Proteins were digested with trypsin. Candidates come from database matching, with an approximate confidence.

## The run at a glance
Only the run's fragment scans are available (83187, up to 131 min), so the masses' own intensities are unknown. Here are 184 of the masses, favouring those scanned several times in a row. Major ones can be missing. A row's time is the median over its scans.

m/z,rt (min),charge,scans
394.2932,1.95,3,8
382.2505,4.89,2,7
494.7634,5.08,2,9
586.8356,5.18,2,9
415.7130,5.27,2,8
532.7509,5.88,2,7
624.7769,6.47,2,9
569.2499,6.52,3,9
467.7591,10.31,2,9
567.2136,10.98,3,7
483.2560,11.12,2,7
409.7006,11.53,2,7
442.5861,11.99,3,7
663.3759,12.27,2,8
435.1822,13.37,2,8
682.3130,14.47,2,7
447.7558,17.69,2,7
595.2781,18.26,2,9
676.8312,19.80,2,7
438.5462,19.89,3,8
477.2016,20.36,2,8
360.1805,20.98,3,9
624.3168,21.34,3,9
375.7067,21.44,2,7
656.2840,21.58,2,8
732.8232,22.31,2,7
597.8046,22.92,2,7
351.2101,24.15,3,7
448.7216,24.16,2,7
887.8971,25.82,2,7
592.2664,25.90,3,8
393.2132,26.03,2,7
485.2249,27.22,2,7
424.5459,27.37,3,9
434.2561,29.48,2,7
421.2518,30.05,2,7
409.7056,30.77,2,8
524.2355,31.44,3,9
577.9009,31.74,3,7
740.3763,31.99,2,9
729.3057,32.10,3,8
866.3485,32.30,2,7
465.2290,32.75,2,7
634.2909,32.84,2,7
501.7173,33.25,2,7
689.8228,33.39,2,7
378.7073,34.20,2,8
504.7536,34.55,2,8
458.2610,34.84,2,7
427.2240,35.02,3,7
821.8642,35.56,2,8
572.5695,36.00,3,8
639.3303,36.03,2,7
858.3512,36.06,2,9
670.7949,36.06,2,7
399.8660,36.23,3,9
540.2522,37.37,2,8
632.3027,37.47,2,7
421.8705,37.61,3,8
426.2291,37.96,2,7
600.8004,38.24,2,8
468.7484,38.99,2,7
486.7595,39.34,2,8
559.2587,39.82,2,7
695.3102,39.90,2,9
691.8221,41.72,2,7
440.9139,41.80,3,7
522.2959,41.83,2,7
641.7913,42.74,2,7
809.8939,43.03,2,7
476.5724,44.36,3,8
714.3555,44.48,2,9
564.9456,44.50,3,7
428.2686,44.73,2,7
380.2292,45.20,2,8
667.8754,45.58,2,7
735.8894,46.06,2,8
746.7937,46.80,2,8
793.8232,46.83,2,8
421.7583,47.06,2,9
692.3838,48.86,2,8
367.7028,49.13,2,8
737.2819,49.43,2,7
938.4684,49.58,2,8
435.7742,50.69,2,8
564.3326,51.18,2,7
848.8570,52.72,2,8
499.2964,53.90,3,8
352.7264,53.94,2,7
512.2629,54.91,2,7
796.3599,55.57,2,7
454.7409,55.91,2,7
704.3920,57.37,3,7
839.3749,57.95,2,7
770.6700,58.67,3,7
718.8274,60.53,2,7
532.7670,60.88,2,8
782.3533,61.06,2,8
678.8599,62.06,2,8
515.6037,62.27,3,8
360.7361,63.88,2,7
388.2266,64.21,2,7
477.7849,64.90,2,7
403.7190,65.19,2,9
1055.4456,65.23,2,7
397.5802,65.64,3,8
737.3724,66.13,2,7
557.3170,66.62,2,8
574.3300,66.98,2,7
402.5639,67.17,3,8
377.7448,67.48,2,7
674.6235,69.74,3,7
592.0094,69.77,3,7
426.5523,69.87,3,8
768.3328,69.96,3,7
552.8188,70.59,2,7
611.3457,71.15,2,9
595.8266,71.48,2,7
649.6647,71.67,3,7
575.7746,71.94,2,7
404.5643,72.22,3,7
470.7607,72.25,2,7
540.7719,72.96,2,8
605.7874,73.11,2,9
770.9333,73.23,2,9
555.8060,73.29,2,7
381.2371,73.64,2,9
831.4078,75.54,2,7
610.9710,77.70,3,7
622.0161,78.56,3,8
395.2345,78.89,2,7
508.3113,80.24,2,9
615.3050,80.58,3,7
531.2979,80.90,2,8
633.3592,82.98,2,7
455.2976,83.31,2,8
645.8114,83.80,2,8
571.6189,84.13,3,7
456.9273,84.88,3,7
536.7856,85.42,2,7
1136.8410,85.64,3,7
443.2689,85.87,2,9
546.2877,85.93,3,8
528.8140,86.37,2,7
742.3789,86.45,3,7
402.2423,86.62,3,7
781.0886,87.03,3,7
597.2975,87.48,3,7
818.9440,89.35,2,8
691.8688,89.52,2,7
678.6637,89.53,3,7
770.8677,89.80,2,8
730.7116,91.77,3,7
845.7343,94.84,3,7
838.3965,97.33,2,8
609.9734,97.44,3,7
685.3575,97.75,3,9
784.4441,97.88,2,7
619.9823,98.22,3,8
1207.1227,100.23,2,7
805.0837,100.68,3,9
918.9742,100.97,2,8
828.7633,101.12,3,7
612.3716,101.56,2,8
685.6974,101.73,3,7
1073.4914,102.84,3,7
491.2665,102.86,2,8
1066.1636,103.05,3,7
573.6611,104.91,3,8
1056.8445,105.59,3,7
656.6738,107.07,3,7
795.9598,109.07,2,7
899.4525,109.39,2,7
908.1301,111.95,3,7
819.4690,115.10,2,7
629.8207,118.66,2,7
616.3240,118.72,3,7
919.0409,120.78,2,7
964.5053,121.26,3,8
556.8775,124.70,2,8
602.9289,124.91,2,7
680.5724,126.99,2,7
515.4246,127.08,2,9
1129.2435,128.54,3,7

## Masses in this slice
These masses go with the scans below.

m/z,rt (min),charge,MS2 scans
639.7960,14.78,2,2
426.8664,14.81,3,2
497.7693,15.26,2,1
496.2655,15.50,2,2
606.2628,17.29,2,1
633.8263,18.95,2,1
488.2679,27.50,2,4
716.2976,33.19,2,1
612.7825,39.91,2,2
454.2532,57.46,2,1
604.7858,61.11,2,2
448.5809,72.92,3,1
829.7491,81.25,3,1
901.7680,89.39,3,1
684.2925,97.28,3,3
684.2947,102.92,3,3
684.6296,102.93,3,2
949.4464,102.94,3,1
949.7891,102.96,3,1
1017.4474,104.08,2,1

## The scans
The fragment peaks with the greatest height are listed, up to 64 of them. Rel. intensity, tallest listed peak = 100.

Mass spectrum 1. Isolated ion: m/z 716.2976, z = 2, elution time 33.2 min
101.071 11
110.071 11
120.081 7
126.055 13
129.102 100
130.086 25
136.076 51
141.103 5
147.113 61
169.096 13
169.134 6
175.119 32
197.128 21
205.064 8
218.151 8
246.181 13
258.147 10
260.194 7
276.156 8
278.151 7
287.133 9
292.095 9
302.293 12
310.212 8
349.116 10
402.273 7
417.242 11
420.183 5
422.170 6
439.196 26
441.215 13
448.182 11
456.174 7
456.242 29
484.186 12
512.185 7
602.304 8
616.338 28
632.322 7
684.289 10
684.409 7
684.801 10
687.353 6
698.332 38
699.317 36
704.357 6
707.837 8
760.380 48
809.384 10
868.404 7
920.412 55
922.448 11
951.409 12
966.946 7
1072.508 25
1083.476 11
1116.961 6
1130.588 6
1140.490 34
Matched peaks: 147.113 [y1 +K], 276.156 [y2 +E], 632.322 [y5 +ENI], 760.380 [y7 +GA], 920.412 [y8 +C(cam)], 1083.476 [y9 +Y], 1140.490 [y10 +G], 292.095 [b3 +SGM(ox)], 349.116 [b4 +G], 512.185 [b5 +Y], 129.102 [y1-H2O], 130.086 [y1-NH3], 258.147 [y2-H2O], 448.182 [b5-CH4SO], 484.186 [a5], 136.076 [Imm-Y]
Peptide call: SGM(ox)GYC(cam)GAENIEK
Confidence in the match: firm
Other contenders: n/a

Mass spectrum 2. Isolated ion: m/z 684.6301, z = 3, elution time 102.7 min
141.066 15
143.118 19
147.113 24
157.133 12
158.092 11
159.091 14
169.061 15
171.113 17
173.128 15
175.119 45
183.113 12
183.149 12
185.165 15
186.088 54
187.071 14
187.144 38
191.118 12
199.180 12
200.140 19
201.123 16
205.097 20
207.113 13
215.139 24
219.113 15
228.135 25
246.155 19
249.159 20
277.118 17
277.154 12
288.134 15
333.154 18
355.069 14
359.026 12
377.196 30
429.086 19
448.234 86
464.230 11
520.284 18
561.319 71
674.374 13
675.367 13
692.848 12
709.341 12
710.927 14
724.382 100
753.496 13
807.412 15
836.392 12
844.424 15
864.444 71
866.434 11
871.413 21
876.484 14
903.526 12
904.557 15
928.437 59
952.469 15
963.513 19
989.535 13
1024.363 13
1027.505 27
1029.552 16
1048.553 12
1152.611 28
Matched peaks: 175.119 [y1 +R], 246.155 [y2 +A], 377.196 [y3 +M], 448.234 [y4 +A], 561.319 [y5 +L], 724.382 [y6 +Y], 871.413 [y7 +M(ox)], 928.437 [y8 +G], 1027.505 [y9 +V], 186.088 [b2 +AN], 333.154 [b3 +F], 1024.363 [b9], 807.412 [y7-CH4SO], 864.444 [y8-CH4SO], 963.513 [y9-CH4SO], 169.061 [b2-NH3], 158.092 [a2], 187.071 [int. EG], 249.159 [int. YL-CO], 277.118 [int. FE], 277.154 [int. YL]
Peptide call: ANFEGEC(cam)SEVGM(ox)YLAMAR isolated at M+1
Confidence in the match: fair
Other contenders: ANFQ(deam)GEC(cam)SEVGM(ox)YLAMAR isolated at M+1 (speculative)

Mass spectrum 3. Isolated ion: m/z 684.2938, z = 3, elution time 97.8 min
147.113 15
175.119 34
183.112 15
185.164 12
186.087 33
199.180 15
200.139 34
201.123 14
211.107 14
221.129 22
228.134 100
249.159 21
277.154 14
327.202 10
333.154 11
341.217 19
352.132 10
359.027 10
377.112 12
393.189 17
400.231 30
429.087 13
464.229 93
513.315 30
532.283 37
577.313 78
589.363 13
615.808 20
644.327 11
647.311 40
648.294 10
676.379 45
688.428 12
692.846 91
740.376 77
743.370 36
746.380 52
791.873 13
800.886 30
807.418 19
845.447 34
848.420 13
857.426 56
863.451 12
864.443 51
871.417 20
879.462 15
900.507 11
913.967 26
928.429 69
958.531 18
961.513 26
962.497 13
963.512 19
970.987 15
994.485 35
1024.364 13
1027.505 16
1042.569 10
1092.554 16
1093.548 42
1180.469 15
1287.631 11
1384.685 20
Matched peaks: 175.119 [y1 +R], 393.189 [y3 +M(ox)A], 464.229 [y4 +A], 577.313 [y5 +L], 740.376 [y6 +Y], 871.417 [y7 +M], 928.429 [y8 +G], 1027.505 [y9 +V], 186.087 [b2 +AN], 333.154 [b3 +F], 1024.364 [b9], 1180.469 [b11 +VG], 400.231 [y4-CH4SO], 513.315 [y5-CH4SO], 676.379 [y6-CH4SO], 807.418 [y7-CH4SO], 864.443 [y8-CH4SO], 963.512 [y9-CH4SO], 1092.554 [y10-CH4SO], 352.132 [int. GMY], 377.112 [int. EC(cam)S]
Peptide call: ANFEGEC(cam)SEVGMYLAM(ox)AR
Confidence in the match: fair
Other contenders: ANFQ(deam)GEC(cam)SEVGMYLAM(ox)AR (speculative)

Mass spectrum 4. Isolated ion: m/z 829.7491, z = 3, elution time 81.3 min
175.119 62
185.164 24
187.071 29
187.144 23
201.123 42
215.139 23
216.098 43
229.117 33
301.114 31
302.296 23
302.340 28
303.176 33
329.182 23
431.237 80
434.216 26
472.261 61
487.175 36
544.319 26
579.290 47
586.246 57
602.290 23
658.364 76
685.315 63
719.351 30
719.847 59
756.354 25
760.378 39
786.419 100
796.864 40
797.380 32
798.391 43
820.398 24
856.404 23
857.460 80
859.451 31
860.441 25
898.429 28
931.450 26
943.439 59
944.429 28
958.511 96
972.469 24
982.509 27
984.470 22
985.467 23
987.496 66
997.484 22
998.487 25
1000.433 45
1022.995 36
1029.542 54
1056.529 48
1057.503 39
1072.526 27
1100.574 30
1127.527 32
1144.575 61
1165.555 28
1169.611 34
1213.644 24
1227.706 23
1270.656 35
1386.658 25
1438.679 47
Matched peaks: 175.119 [y1 +R], 579.290 [y5], 786.419 [y14++], 972.469 [y17++ +DQE], 1022.995 [y18++ +T], 229.117 [b2 +EV], 1072.526 [b10], 1169.611 [y21-H2O++], 997.484 [b9-H2O], 201.123 [a2], 998.487 [b9-H2O 13C]
Peptide call: EVIVTDQETGESKTYLIPYGSR isolated at M+2
Confidence in the match: fair
Other contenders: n/a

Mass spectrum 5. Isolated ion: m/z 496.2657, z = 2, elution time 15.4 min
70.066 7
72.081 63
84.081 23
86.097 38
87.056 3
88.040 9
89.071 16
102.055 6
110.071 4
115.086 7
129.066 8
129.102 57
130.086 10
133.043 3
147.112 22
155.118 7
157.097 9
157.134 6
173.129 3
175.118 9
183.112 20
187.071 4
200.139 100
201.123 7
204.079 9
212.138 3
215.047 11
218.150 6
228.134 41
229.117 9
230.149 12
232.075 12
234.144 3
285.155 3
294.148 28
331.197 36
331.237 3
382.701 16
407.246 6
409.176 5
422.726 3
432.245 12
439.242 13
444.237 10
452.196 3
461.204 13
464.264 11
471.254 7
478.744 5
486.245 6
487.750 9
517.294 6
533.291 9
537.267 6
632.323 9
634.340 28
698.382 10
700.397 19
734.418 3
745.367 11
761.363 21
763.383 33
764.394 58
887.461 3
Matched peaks: 147.112 [y1 +K], 294.148 [y2 +M(ox)], 409.176 [y3 +D], 537.267 [y4 +K], 764.394 [y7 +GGI], 382.701 [y7++], 439.242 [y8++ +L], 228.134 [b2 +NL], 285.155 [b3 +G], 698.382 [b7], 129.102 [y1-H2O], 130.086 [y1-NH3], 230.149 [y2-CH4SO], 700.397 [y7-CH4SO], 407.246 [y8-CH4SO++], 87.056 [a1], 200.139 [a2], 464.264 [p-CH4SO++], 487.750 [p-NH3++], 84.081 [Imm-K-NH3], 86.097 [Imm-L/I], 88.040 [Imm-D]
Peptide call: NLGGIKDM(ox)K
Confidence in the match: firm
Other contenders: n/a
Another precursor seems to contribute: AGVETTTPSK, charge 2, m/z 495.76; its peaks: 129.066 [b2], 234.144 [y2], 331.197 [y3], 432.245 [y4], 533.291 [y5], 634.340 [y6], 763.383 [y7]

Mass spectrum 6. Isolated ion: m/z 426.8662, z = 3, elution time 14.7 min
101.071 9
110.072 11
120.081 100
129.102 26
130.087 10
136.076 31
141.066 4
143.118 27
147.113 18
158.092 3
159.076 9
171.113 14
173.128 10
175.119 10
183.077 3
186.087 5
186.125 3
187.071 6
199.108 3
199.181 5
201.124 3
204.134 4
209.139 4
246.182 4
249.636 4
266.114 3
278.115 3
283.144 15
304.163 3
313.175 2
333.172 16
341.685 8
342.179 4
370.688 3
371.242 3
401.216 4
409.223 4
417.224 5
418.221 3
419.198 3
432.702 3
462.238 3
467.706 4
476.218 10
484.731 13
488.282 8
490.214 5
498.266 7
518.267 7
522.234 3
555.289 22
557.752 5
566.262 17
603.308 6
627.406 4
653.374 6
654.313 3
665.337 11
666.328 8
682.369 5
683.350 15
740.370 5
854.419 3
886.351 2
Matched peaks: 147.113 [y1 +K], 246.182 [y2 +V], 488.282 [y4 +NQ], 603.308 [y5 +D], 740.370 [y6 +H], 370.688 [y6++], 854.419 [y7 +N], 484.731 [y8++ +N], 566.262 [y9++ +Y], 129.102 [y1-H2O], 130.087 [y1-NH3], 419.198 [y7-NH3++], 476.218 [y8-NH3++], 557.752 [y9-NH3++], 283.144 [a2], 278.115 [int. YN], 342.179 [int. NQV], 101.071 [Imm-Q], 110.072 [Imm-H], 120.081 [Imm-F], 136.076 [Imm-Y]
Peptide call: FYNNHDNQVK
Confidence in the match: firm
Other contenders: n/a

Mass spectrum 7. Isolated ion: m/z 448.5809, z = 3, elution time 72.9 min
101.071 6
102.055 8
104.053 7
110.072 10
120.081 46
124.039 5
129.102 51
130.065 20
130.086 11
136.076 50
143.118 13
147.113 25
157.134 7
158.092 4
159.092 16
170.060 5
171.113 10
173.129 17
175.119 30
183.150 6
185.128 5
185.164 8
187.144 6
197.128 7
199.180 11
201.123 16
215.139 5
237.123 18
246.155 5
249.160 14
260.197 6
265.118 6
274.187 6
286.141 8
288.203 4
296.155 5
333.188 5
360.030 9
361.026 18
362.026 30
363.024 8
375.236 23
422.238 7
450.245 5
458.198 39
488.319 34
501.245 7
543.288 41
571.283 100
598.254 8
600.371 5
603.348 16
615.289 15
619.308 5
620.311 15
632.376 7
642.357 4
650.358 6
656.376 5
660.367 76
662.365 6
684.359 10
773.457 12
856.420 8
Matched peaks: 175.119 [y1 +R], 274.187 [y2 +V], 375.236 [y3 +T], 488.319 [y4 +L], 603.348 [y5 +D], 660.367 [y6 +G], 773.457 [y7 +I], 458.198 [b4], 571.283 [b5 +I], 286.141 [b5++], 684.359 [b6 +I], 856.420 [b8 +GD], 158.092 [y1-NH3], 642.357 [y6-H2O], 543.288 [a5], 656.376 [a6], 102.055 [Imm-E]
Peptide call: RDEGIIGDLTVR
Confidence in the match: firm
Other contenders: n/a

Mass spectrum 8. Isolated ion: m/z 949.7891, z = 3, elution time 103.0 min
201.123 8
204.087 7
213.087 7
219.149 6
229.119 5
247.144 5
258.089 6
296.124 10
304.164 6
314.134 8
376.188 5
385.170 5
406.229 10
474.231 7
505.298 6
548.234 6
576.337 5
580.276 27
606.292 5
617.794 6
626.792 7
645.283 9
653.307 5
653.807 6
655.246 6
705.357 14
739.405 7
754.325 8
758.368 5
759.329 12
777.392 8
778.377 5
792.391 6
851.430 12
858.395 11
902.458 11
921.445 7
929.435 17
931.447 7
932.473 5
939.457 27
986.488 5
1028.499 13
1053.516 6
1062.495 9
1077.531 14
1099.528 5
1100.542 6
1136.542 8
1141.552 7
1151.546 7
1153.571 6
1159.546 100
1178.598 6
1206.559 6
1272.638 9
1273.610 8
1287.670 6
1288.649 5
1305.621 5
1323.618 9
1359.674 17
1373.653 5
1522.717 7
Matched peaks: 406.229 [y4], 505.298 [y5 +V], 576.337 [y6 +A], 739.405 [y7 +Y], 902.458 [y8 +Y], 1062.495 [y9 +C(cam)], 1159.546 [y10 +P], 580.276 [y10++], 1272.638 [y11 +L], 1359.674 [y12 +S], 1522.717 [y13 +Y], 606.292 [b6], 705.357 [b7 +V], 792.391 [b8 +S], 939.457 [b9 +F], 1151.546 [b11 +PD], 626.792 [b12++ +T], 1323.618 [b13 +A], 1141.552 [y10-H2O], 921.445 [b9-H2O], 617.794 [b12-H2O++], 1305.621 [b13-H2O], 653.307 [b13-H2O++], 653.807 [b13-NH3++], 201.123 [int. SL], 213.087 [int. PD], 258.089 [int. PC(cam)], 296.124 [int. PDT-H2O], 314.134 [int. PDT], 385.170 [int. PDTA], 548.234 [int. PDTAY], 754.325 [int. PC(cam)YYAV]
Peptide call: YGADKAVSFPDTAYSLPC(cam)YYAVTGTK isolated at M+2
Confidence in the match: firm
Other contenders: n/a

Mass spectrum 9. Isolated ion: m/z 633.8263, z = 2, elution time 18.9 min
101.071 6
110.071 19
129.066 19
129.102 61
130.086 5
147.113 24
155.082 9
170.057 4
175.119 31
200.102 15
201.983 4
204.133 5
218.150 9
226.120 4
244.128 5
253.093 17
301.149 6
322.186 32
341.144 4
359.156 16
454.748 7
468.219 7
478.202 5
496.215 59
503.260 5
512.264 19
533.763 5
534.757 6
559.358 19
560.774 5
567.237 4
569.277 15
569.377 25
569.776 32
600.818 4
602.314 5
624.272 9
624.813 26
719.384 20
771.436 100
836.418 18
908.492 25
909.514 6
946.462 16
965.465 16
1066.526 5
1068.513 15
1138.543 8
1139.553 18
Matched peaks: nothing assigned
Peptide call: no peptide assigned

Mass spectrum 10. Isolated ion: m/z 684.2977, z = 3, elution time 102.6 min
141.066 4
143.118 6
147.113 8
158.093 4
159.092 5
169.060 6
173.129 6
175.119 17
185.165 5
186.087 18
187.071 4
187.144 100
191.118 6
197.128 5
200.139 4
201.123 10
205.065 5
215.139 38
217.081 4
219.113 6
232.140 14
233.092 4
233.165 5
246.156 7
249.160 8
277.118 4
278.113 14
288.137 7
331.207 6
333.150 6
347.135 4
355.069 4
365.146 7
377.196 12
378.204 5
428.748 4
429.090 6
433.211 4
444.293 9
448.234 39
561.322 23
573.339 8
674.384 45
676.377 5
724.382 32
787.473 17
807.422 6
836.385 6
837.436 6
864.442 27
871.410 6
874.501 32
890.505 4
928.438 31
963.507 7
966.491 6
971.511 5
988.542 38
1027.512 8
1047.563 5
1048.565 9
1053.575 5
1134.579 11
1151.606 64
Matched peaks: 175.119 [y1 +R], 246.156 [y2 +A], 377.196 [y3 +M], 448.234 [y4 +A], 561.322 [y5 +L], 724.382 [y6 +Y], 871.410 [y7 +M(ox)], 928.438 [y8 +G], 1027.512 [y9 +V], 186.087 [b2 +AN], 807.422 [y7-CH4SO], 864.442 [y8-CH4SO], 963.507 [y9-CH4SO], 169.060 [b2-NH3], 158.093 [a2]
Peptide call: ANFQGEC(cam)SEVGM(ox)YLAMAR isolated at M+1
Confidence in the match: tentative
Other contenders: ANFEGEC(cam)SEVGM(ox)YLAMAR (speculative)

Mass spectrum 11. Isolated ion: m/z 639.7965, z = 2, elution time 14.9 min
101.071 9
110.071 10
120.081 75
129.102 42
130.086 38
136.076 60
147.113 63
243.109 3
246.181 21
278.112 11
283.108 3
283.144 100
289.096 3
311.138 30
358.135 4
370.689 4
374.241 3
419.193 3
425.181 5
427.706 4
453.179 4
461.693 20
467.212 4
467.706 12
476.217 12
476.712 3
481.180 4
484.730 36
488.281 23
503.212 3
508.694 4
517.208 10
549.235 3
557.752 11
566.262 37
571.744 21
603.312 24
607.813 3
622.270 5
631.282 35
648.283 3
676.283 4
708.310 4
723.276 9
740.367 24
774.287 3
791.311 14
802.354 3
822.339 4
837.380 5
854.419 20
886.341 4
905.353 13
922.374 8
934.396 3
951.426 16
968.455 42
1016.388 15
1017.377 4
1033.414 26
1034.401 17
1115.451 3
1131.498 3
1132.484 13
The same neutral mass as scan 6, in a different charge state and at about the same time. The peaks in common include that scan's y2, y4, y5, y6, y6++, y7, y8++ and y9++.
Matched peaks: 147.113 [y1 +K], 246.181 [y2 +V], 374.241 [y3 +Q], 488.281 [y4 +N], 603.312 [y5 +D], 740.367 [y6 +H], 370.689 [y6++], 854.419 [y7 +N], 427.706 [y7++], 968.455 [y8 +N], 484.730 [y8++], 566.262 [y9++ +Y], 311.138 [b2 +FY], 425.181 [b3 +N], 676.283 [b5 +NH], 791.311 [b6 +D], 905.353 [b7 +N], 453.179 [b7++], 1033.414 [b8 +Q], 517.208 [b8++], 1132.484 [b9 +V], 129.102 [y1-H2O], 130.086 [y1-NH3], 837.380 [y7-NH3], 419.193 [y7-NH3++], 951.426 [y8-NH3], 476.217 [y8-NH3++], 557.752 [y9-NH3++], 774.287 [b6-NH3], 1016.388 [b8-NH3], 508.694 [b8-NH3++], 1115.451 [b9-NH3], 283.144 [a2], 631.282 [p-NH3++], 243.109 [int. NQ], 278.112 [int. YN], 358.135 [int. DNQ], 481.180 [int. NNHD], 101.071 [Imm-Q], 110.071 [Imm-H], 120.081 [Imm-F], 136.076 [Imm-Y]
Peptide call: FYNNHDNQVK
Confidence in the match: firm
Other contenders: n/a

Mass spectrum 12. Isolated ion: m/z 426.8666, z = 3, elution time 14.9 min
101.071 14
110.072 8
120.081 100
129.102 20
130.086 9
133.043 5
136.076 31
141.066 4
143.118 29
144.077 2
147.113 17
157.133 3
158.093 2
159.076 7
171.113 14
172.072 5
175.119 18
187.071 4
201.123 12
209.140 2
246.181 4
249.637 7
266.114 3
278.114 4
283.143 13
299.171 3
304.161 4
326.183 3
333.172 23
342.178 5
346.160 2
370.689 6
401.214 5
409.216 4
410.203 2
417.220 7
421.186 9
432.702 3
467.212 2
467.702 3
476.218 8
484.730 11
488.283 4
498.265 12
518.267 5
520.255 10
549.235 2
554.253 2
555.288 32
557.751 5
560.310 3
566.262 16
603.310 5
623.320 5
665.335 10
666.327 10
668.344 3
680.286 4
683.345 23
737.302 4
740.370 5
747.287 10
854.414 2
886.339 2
Same neutral mass as scan 11, at another charge and at about the same time. Shared peaks include scan 11's y2, y4, y5, y6, y6++, y7, y8++ and y9++.
Matched peaks: 147.113 [y1 +K], 246.181 [y2 +V], 488.283 [y4 +NQ], 603.310 [y5 +D], 740.370 [y6 +H], 370.689 [y6++], 854.414 [y7 +N], 484.730 [y8++ +N], 566.262 [y9++ +Y], 129.102 [y1-H2O], 130.086 [y1-NH3], 476.218 [y8-NH3++], 557.751 [y9-NH3++], 283.143 [a2], 278.114 [int. YN], 342.178 [int. NQV], 101.071 [Imm-Q], 110.072 [Imm-H], 120.081 [Imm-F], 136.076 [Imm-Y]
Peptide call: FYNNHDNQVK
Confidence in the match: firm
Other contenders: n/a
Another precursor seems to contribute: NGC(cam)VMDR, charge 2, m/z 426.18; its peaks: 172.072 [b2], 175.119 [y1], 421.186 [y3], 520.255 [y4], 680.286 [y5], 737.302 [y6]

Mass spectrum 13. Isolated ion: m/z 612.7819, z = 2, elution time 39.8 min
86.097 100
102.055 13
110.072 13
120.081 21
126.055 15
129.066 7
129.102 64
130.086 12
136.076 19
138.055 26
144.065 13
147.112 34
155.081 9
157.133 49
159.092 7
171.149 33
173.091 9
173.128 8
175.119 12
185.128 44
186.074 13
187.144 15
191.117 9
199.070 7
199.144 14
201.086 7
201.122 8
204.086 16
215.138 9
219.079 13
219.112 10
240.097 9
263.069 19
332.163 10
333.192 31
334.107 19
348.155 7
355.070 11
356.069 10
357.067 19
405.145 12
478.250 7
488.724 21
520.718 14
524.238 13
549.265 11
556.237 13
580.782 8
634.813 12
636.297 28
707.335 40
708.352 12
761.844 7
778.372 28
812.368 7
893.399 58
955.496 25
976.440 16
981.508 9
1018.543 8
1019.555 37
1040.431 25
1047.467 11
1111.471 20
Matched peaks: 147.112 [y1 +K], 333.192 [y2 +W], 549.265 [y4 +SE], 636.297 [y5 +S], 707.335 [y6 +A], 778.372 [y7 +A], 893.399 [y8 +D], 1040.431 [y9 +M(ox)], 520.718 [y9++], 1111.471 [y10 +A], 556.237 [y10++], 185.128 [b2 +IA], 332.163 [b3 +M(ox)], 129.102 [y1-H2O], 130.086 [y1-NH3], 976.440 [y9-CH4SO], 488.724 [y9-CH4SO++], 1047.467 [y10-CH4SO], 524.238 [y10-CH4SO++], 157.133 [a2], 580.782 [p-CH4SO++], 219.079 [int. AM(ox)], 263.069 [int. M(ox)D], 334.107 [int. AM(ox)D], 405.145 [int. AM(ox)DA], 86.097 [Imm-L/I], 102.055 [Imm-E], 159.092 [Imm-W]
Peptide call: IAM(ox)DAASSEWK
Confidence in the match: tentative
Other contenders: LAM(ox)DAASSEWK (tentative)

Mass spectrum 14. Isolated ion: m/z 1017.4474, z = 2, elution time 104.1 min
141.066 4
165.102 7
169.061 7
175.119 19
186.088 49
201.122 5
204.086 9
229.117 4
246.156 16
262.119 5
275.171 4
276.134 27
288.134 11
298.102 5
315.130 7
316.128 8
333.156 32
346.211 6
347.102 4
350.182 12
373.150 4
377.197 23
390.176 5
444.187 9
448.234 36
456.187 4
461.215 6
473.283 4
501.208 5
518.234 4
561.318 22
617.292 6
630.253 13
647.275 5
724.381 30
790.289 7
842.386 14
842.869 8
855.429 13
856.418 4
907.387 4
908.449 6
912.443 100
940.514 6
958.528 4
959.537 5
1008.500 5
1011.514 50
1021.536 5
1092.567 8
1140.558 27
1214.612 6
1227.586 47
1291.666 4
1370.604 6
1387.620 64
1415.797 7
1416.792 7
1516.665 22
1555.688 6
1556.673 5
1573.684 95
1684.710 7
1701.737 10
Matched peaks: 175.119 [y1 +R], 246.156 [y2 +A], 377.197 [y3 +M], 448.234 [y4 +A], 561.318 [y5 +L], 724.381 [y6 +Y], 855.429 [y7 +M], 912.443 [y8 +G], 1011.514 [y9 +V], 1140.558 [y10 +E], 1227.586 [y11 +S], 1387.620 [y12 +C(cam)], 1516.665 [y13 +E], 1573.684 [y14 +G], 1701.737 [y15 +Q], 186.088 [b2 +AN], 333.156 [b3 +F], 461.215 [b4 +Q], 518.234 [b5 +G], 647.275 [b6 +E], 1684.710 [y15-NH3], 842.869 [y15-NH3++], 169.061 [b2-NH3], 316.128 [b3-NH3], 444.187 [b4-NH3], 501.208 [b5-NH3], 630.253 [b6-NH3], 790.289 [b7-NH3], 201.122 [int. EV-CO], 229.117 [int. EV], 262.119 [int. NF], 276.134 [int. FQ], 315.130 [int. QGE], 347.102 [int. GEC(cam)], 390.176 [int. NFQ]
Peptide call: ANFQGEC(cam)SEVGMYLAMAR
Confidence in the match: firm
Other contenders: n/a

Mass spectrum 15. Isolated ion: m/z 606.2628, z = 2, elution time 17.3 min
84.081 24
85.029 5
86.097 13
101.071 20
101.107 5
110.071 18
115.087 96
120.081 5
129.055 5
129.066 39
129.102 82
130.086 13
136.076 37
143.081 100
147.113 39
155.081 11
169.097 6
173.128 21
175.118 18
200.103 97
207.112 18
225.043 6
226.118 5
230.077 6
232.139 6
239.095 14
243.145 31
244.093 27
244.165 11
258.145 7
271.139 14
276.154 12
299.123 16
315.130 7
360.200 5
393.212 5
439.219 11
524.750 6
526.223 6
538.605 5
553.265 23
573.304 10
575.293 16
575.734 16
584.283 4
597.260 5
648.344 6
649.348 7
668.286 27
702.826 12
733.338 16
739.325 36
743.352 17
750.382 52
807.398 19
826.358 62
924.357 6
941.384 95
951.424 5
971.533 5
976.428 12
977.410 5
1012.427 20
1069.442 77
Matched peaks: 147.113 [y1 +K], 276.154 [y2 +E], 439.219 [y3 +Y], 553.265 [y4 +N], 668.286 [y5 +D], 739.325 [y6 +A], 826.358 [y7 +S], 941.384 [y8 +D], 1012.427 [y9 +A], 1069.442 [y10 +G], 143.081 [b2 +AA], 200.103 [b3 +G], 271.139 [b4 +A], 129.102 [y1-H2O], 130.086 [y1-NH3], 258.145 [y2-H2O], 924.357 [y8-NH3], 526.223 [b7-H2O], 115.087 [a2], 243.145 [a4], 597.260 [p-H2O++], 101.071 [int. AG-CO], 129.066 [int. AG], 230.077 [int. DN], 244.093 [int. GAD], 315.130 [int. AGAD], 84.081 [Imm-K-NH3], 101.107 [Imm-K], 136.076 [Imm-Y]
Peptide call: AAGADSADNYEK
Confidence in the match: firm
Other contenders: n/a

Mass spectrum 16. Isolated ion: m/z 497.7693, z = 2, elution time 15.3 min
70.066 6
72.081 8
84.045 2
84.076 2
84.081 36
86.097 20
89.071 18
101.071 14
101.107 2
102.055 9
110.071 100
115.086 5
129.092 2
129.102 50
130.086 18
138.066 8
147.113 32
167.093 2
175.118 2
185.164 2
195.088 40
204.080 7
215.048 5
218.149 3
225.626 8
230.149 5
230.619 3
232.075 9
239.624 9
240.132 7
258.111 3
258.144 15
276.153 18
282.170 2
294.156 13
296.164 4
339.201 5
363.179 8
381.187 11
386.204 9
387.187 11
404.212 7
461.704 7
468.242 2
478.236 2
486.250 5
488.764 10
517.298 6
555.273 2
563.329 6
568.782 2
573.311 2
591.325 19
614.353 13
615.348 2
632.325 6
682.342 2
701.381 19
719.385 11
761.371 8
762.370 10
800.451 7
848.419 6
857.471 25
Matched peaks: 147.113 [y1 +K], 276.153 [y2 +E], 404.212 [y3 +Q], 517.298 [y4 +I], 614.353 [y5 +P], 701.381 [y6 +S], 800.451 [y7 +V], 857.471 [y8 +G], 195.088 [b2 +HG], 294.156 [b3 +V], 381.187 [b4 +S], 478.236 [b5 +P], 239.624 [b5++], 591.325 [b6 +I], 296.164 [b6++], 719.385 [b7 +Q], 848.419 [b8 +E], 129.102 [y1-H2O], 130.086 [y1-NH3], 258.144 [y2-H2O], 386.204 [y3-H2O], 387.187 [y3-NH3], 363.179 [b4-H2O], 230.619 [b5-H2O++], 573.311 [b6-H2O], 167.093 [a2], 563.329 [a6], 488.764 [p-H2O++], 258.111 [int. QE], 339.201 [int. PIQ], 468.242 [int. PIQE], 70.066 [Imm-P], 72.081 [Imm-V], 84.045 [Imm-E-H2O], 84.081 [Imm-K-NH3], 86.097 [Imm-L/I], 101.071 [Imm-Q], 101.107 [Imm-K], 102.055 [Imm-E], 110.071 [Imm-H]
Peptide call: HGVSPIQEK
Confidence in the match: firm
Other contenders: n/a

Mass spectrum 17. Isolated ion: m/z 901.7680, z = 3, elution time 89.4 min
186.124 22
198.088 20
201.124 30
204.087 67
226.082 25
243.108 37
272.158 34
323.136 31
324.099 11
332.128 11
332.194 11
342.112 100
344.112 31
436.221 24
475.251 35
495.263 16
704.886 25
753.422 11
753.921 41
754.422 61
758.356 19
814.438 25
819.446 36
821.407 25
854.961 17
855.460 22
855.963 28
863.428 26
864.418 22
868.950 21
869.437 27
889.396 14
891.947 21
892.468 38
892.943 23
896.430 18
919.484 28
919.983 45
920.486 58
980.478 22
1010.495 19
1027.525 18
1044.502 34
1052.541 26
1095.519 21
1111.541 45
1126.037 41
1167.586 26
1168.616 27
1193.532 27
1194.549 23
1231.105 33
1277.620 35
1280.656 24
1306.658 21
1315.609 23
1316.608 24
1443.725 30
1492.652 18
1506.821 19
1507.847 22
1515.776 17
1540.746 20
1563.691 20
Matched peaks: 814.438 [y7], 1052.541 [y9 +TH], 1167.586 [y10 +D], 1280.656 [y11 +L], 1443.725 [y12 +Y], 1044.502 [y18++], 1126.037 [y19++ +Y], 1231.105 [y21++ +PL], 243.108 [b2 +QN], 863.428 [y15-NH3++], 226.082 [b2-NH3], 323.136 [b3-NH3], 436.221 [b4-NH3]
Peptide call: QNPLYEDTDLAYLDTHYYGGVKK
Confidence in the match: good
Other contenders: n/a

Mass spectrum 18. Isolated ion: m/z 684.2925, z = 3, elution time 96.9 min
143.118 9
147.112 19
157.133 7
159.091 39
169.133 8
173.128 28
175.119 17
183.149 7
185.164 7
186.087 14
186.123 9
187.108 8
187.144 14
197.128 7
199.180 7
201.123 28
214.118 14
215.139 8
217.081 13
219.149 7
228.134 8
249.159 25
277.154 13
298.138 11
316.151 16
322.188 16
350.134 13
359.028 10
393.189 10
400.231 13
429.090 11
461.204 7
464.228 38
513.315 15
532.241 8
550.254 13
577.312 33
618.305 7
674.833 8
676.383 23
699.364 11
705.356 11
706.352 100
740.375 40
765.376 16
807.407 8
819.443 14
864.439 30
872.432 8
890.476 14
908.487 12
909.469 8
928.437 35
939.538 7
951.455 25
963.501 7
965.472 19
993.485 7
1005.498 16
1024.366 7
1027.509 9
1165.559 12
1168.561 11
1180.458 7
Matched peaks: 175.119 [y1 +R], 393.189 [y3 +M(ox)A], 464.228 [y4 +A], 577.312 [y5 +L], 740.375 [y6 +Y], 928.437 [y8 +GM], 1027.509 [y9 +V], 186.087 [b2 +AN], 1024.366 [b9], 1180.458 [b11 +VG], 400.231 [y4-CH4SO], 513.315 [y5-CH4SO], 864.439 [y8-CH4SO], 963.501 [y9-CH4SO], 298.138 [int. SEV-H2O], 316.151 [int. SEV]
Peptide call: ANFEGEC(cam)SEVGMYLAM(ox)AR
Confidence in the match: fair
Other contenders: ANFQ(deam)GEC(cam)SEVGMYLAM(ox)AR (speculative)

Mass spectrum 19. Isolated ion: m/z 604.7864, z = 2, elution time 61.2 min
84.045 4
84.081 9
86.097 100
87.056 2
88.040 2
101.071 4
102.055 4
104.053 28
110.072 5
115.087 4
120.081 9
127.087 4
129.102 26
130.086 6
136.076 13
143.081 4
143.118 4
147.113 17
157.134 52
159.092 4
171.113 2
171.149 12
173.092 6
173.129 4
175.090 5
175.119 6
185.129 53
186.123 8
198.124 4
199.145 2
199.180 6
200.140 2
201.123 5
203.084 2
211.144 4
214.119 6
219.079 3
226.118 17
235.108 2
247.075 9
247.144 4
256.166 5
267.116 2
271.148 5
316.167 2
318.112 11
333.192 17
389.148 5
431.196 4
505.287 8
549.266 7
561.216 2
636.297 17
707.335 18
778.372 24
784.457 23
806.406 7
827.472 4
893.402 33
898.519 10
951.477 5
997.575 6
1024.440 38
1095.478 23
Matched peaks: 147.113 [y1 +K], 333.192 [y2 +W], 549.266 [y4 +SE], 636.297 [y5 +S], 707.335 [y6 +A], 778.372 [y7 +A], 893.402 [y8 +D], 1024.440 [y9 +M], 1095.478 [y10 +A], 185.129 [b2 +IA], 316.167 [b3 +M], 431.196 [b4 +D], 129.102 [y1-H2O], 130.086 [y1-NH3], 157.134 [a2], 115.087 [int. AA-CO], 143.081 [int. AA], 175.090 [int. AM-CO], 203.084 [int. AM], 219.079 [int. MD-CO], 247.075 [int. MD], 318.112 [int. AMD], 389.148 [int. AMDA], 84.045 [Imm-E-H2O], 84.081 [Imm-K-NH3], 86.097 [Imm-L/I], 88.040 [Imm-D], 102.055 [Imm-E], 104.053 [Imm-M], 159.092 [Imm-W]
Peptide call: IAMDAASSEWK
Confidence in the match: tentative
Other contenders: LAMDAASSEWK (tentative)

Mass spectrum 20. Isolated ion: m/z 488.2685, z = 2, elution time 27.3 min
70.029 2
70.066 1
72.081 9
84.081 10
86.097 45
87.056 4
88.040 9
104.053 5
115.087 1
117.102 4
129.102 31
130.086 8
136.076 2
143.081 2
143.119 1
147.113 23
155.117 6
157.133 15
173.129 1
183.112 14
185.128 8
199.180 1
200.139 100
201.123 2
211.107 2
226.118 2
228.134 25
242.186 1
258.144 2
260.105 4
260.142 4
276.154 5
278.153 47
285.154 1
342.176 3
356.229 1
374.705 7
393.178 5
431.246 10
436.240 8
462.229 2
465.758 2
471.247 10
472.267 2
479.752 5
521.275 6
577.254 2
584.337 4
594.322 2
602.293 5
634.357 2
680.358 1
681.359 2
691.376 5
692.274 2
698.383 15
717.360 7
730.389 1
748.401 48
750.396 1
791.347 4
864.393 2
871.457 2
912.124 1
Compared with scan 5, the neutral mass is about 15.99 Da lighter. Recurring here: scan 5's b2, b3, b7 and y1. Shifted by that mass, divided by the ion's charge: scan 5's y2 to 278.153, y3 to 393.178, y4 to 521.275, y7 to 748.401, y7++ to 374.705.
Matched peaks: 147.113 [y1 +K], 278.153 [y2 +M], 393.178 [y3 +D], 521.275 [y4 +K], 634.357 [y5 +I], 691.376 [y6 +G], 748.401 [y7 +G], 374.705 [y7++], 431.246 [y8++ +L], 228.134 [b2 +NL], 285.154 [b3 +G], 342.176 [b4 +G], 698.383 [b7 +IKD], 129.102 [y1-H2O], 130.086 [y1-NH3], 260.142 [y2-H2O], 730.389 [y7-H2O], 211.107 [b2-NH3], 681.359 [b7-NH3], 87.056 [a1], 200.139 [a2], 479.752 [p-NH3++], 242.186 [int. IK], 356.229 [int. GGIK], 84.081 [Imm-K-NH3], 86.097 [Imm-L/I], 88.040 [Imm-D], 104.053 [Imm-M]
Peptide call: NLGGIKDMK
Confidence in the match: firm
Other contenders: n/a

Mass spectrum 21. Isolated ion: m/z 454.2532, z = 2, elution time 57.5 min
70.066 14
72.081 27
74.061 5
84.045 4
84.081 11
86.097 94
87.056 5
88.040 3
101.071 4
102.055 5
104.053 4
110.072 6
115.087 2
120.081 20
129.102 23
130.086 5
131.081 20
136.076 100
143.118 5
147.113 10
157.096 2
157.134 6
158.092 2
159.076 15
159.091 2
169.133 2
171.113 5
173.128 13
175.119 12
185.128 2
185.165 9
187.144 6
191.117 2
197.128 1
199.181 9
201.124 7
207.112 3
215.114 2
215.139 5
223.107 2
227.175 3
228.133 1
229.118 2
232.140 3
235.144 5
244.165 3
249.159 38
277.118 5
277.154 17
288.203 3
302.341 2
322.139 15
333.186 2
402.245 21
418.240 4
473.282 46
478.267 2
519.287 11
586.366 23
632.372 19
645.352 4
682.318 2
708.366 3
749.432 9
Matched peaks: 175.119 [y1 +R], 232.140 [y2 +G], 402.245 [y4 +GL], 473.282 [y5 +A], 586.366 [y6 +L], 749.432 [y7 +Y], 159.076 [b2 +SA], 322.139 [b3 +Y], 158.092 [y1-NH3], 215.114 [y2-NH3], 131.081 [a2], 143.118 [int. GL-CO], 157.134 [int. LA-CO], 171.113 [int. GL], 185.128 [int. LA], 228.133 [int. GLG], 249.159 [int. YL-CO], 277.154 [int. YL], 86.097 [Imm-L/I], 136.076 [Imm-Y]
Peptide call: SAYLAGLGR
Confidence in the match: firm
Other contenders: n/a

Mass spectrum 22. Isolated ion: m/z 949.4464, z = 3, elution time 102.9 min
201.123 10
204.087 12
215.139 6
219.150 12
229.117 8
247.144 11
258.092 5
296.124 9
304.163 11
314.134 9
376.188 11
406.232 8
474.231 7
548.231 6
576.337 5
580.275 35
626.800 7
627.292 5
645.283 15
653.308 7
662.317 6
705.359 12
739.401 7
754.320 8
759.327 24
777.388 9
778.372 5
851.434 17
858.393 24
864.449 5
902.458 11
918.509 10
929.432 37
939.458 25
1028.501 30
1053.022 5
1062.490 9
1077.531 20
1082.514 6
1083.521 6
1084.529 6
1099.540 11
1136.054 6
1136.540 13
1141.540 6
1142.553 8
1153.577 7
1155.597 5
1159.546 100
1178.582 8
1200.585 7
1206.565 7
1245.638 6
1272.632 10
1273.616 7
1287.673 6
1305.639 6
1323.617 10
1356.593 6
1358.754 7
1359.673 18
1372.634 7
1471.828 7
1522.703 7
Matched peaks: 406.232 [y4], 576.337 [y6 +AV], 739.401 [y7 +Y], 902.458 [y8 +Y], 1062.490 [y9 +C(cam)], 1159.546 [y10 +P], 580.275 [y10++], 1272.632 [y11 +L], 1359.673 [y12 +S], 1522.703 [y13 +Y], 705.359 [b7], 939.458 [b9 +SF], 626.800 [b12++ +PDT], 1323.617 [b13 +A], 662.317 [b13++], 1141.540 [y10-H2O], 653.308 [b13-H2O++], 778.372 [b15-H2O++], 296.124 [int. PDT-H2O], 314.134 [int. PDT], 754.320 [int. PC(cam)YYAV], 1142.553 [y10-H2O 13C]
Peptide call: YGADKAVSFPDTAYSLPC(cam)YYAVTGTK isolated at M+1
Confidence in the match: good
Other contenders: n/a

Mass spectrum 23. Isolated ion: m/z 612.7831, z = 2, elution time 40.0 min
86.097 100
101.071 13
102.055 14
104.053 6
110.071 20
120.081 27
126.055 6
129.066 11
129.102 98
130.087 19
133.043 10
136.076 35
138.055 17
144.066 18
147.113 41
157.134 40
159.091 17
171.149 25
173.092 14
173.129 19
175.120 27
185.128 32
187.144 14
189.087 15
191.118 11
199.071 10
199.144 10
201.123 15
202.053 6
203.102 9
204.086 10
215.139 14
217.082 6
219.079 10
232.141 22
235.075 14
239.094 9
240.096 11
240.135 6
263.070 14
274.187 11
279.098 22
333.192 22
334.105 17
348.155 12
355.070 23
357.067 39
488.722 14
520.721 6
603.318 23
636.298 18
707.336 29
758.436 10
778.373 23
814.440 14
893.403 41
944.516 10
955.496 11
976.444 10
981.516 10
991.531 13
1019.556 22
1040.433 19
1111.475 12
Matched peaks: 147.113 [y1 +K], 333.192 [y2 +W], 636.298 [y5 +SSE], 707.336 [y6 +A], 778.373 [y7 +A], 893.403 [y8 +D], 1040.433 [y9 +M(ox)], 520.721 [y9++], 1111.475 [y10 +A], 185.128 [b2 +IA], 129.102 [y1-H2O], 130.087 [y1-NH3], 976.444 [y9-CH4SO], 488.722 [y9-CH4SO++], 157.134 [a2], 334.105 [int. AM(ox)D], 86.097 [Imm-L/I], 102.055 [Imm-E], 104.053 [Imm-M], 159.091 [Imm-W]
Peptide call: IAM(ox)DAASSEWK
Confidence in the match: tentative
Other contenders: LAM(ox)DAASSEWK (tentative)

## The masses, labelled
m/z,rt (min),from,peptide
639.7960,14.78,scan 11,FYNNHDNQVK
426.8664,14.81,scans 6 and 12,FYNNHDNQVK
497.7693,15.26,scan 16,HGVSPIQEK
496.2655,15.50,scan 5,NLGGIKDM(ox)K
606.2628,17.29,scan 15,AAGADSADNYEK
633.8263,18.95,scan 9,unknown
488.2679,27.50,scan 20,NLGGIKDMK
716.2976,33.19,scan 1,SGM(ox)GYC(cam)GAENIEK
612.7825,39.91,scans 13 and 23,IAM(ox)DAASSEWK (I or L uncertain)
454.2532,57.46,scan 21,SAYLAGLGR
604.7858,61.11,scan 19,IAMDAASSEWK (I or L uncertain)
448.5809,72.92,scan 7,RDEGIIGDLTVR
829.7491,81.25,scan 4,EVIVTDQETGESKTYLIPYGSR isolated at M+2 (uncertain)
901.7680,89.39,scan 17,QNPLYEDTDLAYLDTHYYGGVKK
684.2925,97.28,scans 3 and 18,ANFEGEC(cam)SEVGMYLAM(ox)AR (uncertain)
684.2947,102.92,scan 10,ANFQGEC(cam)SEVGM(ox)YLAMAR isolated at M+1 (uncertain)
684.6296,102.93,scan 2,ANFEGEC(cam)SEVGM(ox)YLAMAR isolated at M+1 (uncertain)
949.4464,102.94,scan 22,YGADKAVSFPDTAYSLPC(cam)YYAVTGTK isolated at M+1
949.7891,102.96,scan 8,YGADKAVSFPDTAYSLPC(cam)YYAVTGTK isolated at M+2
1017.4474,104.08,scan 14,ANFQGEC(cam)SEVGMYLAMAR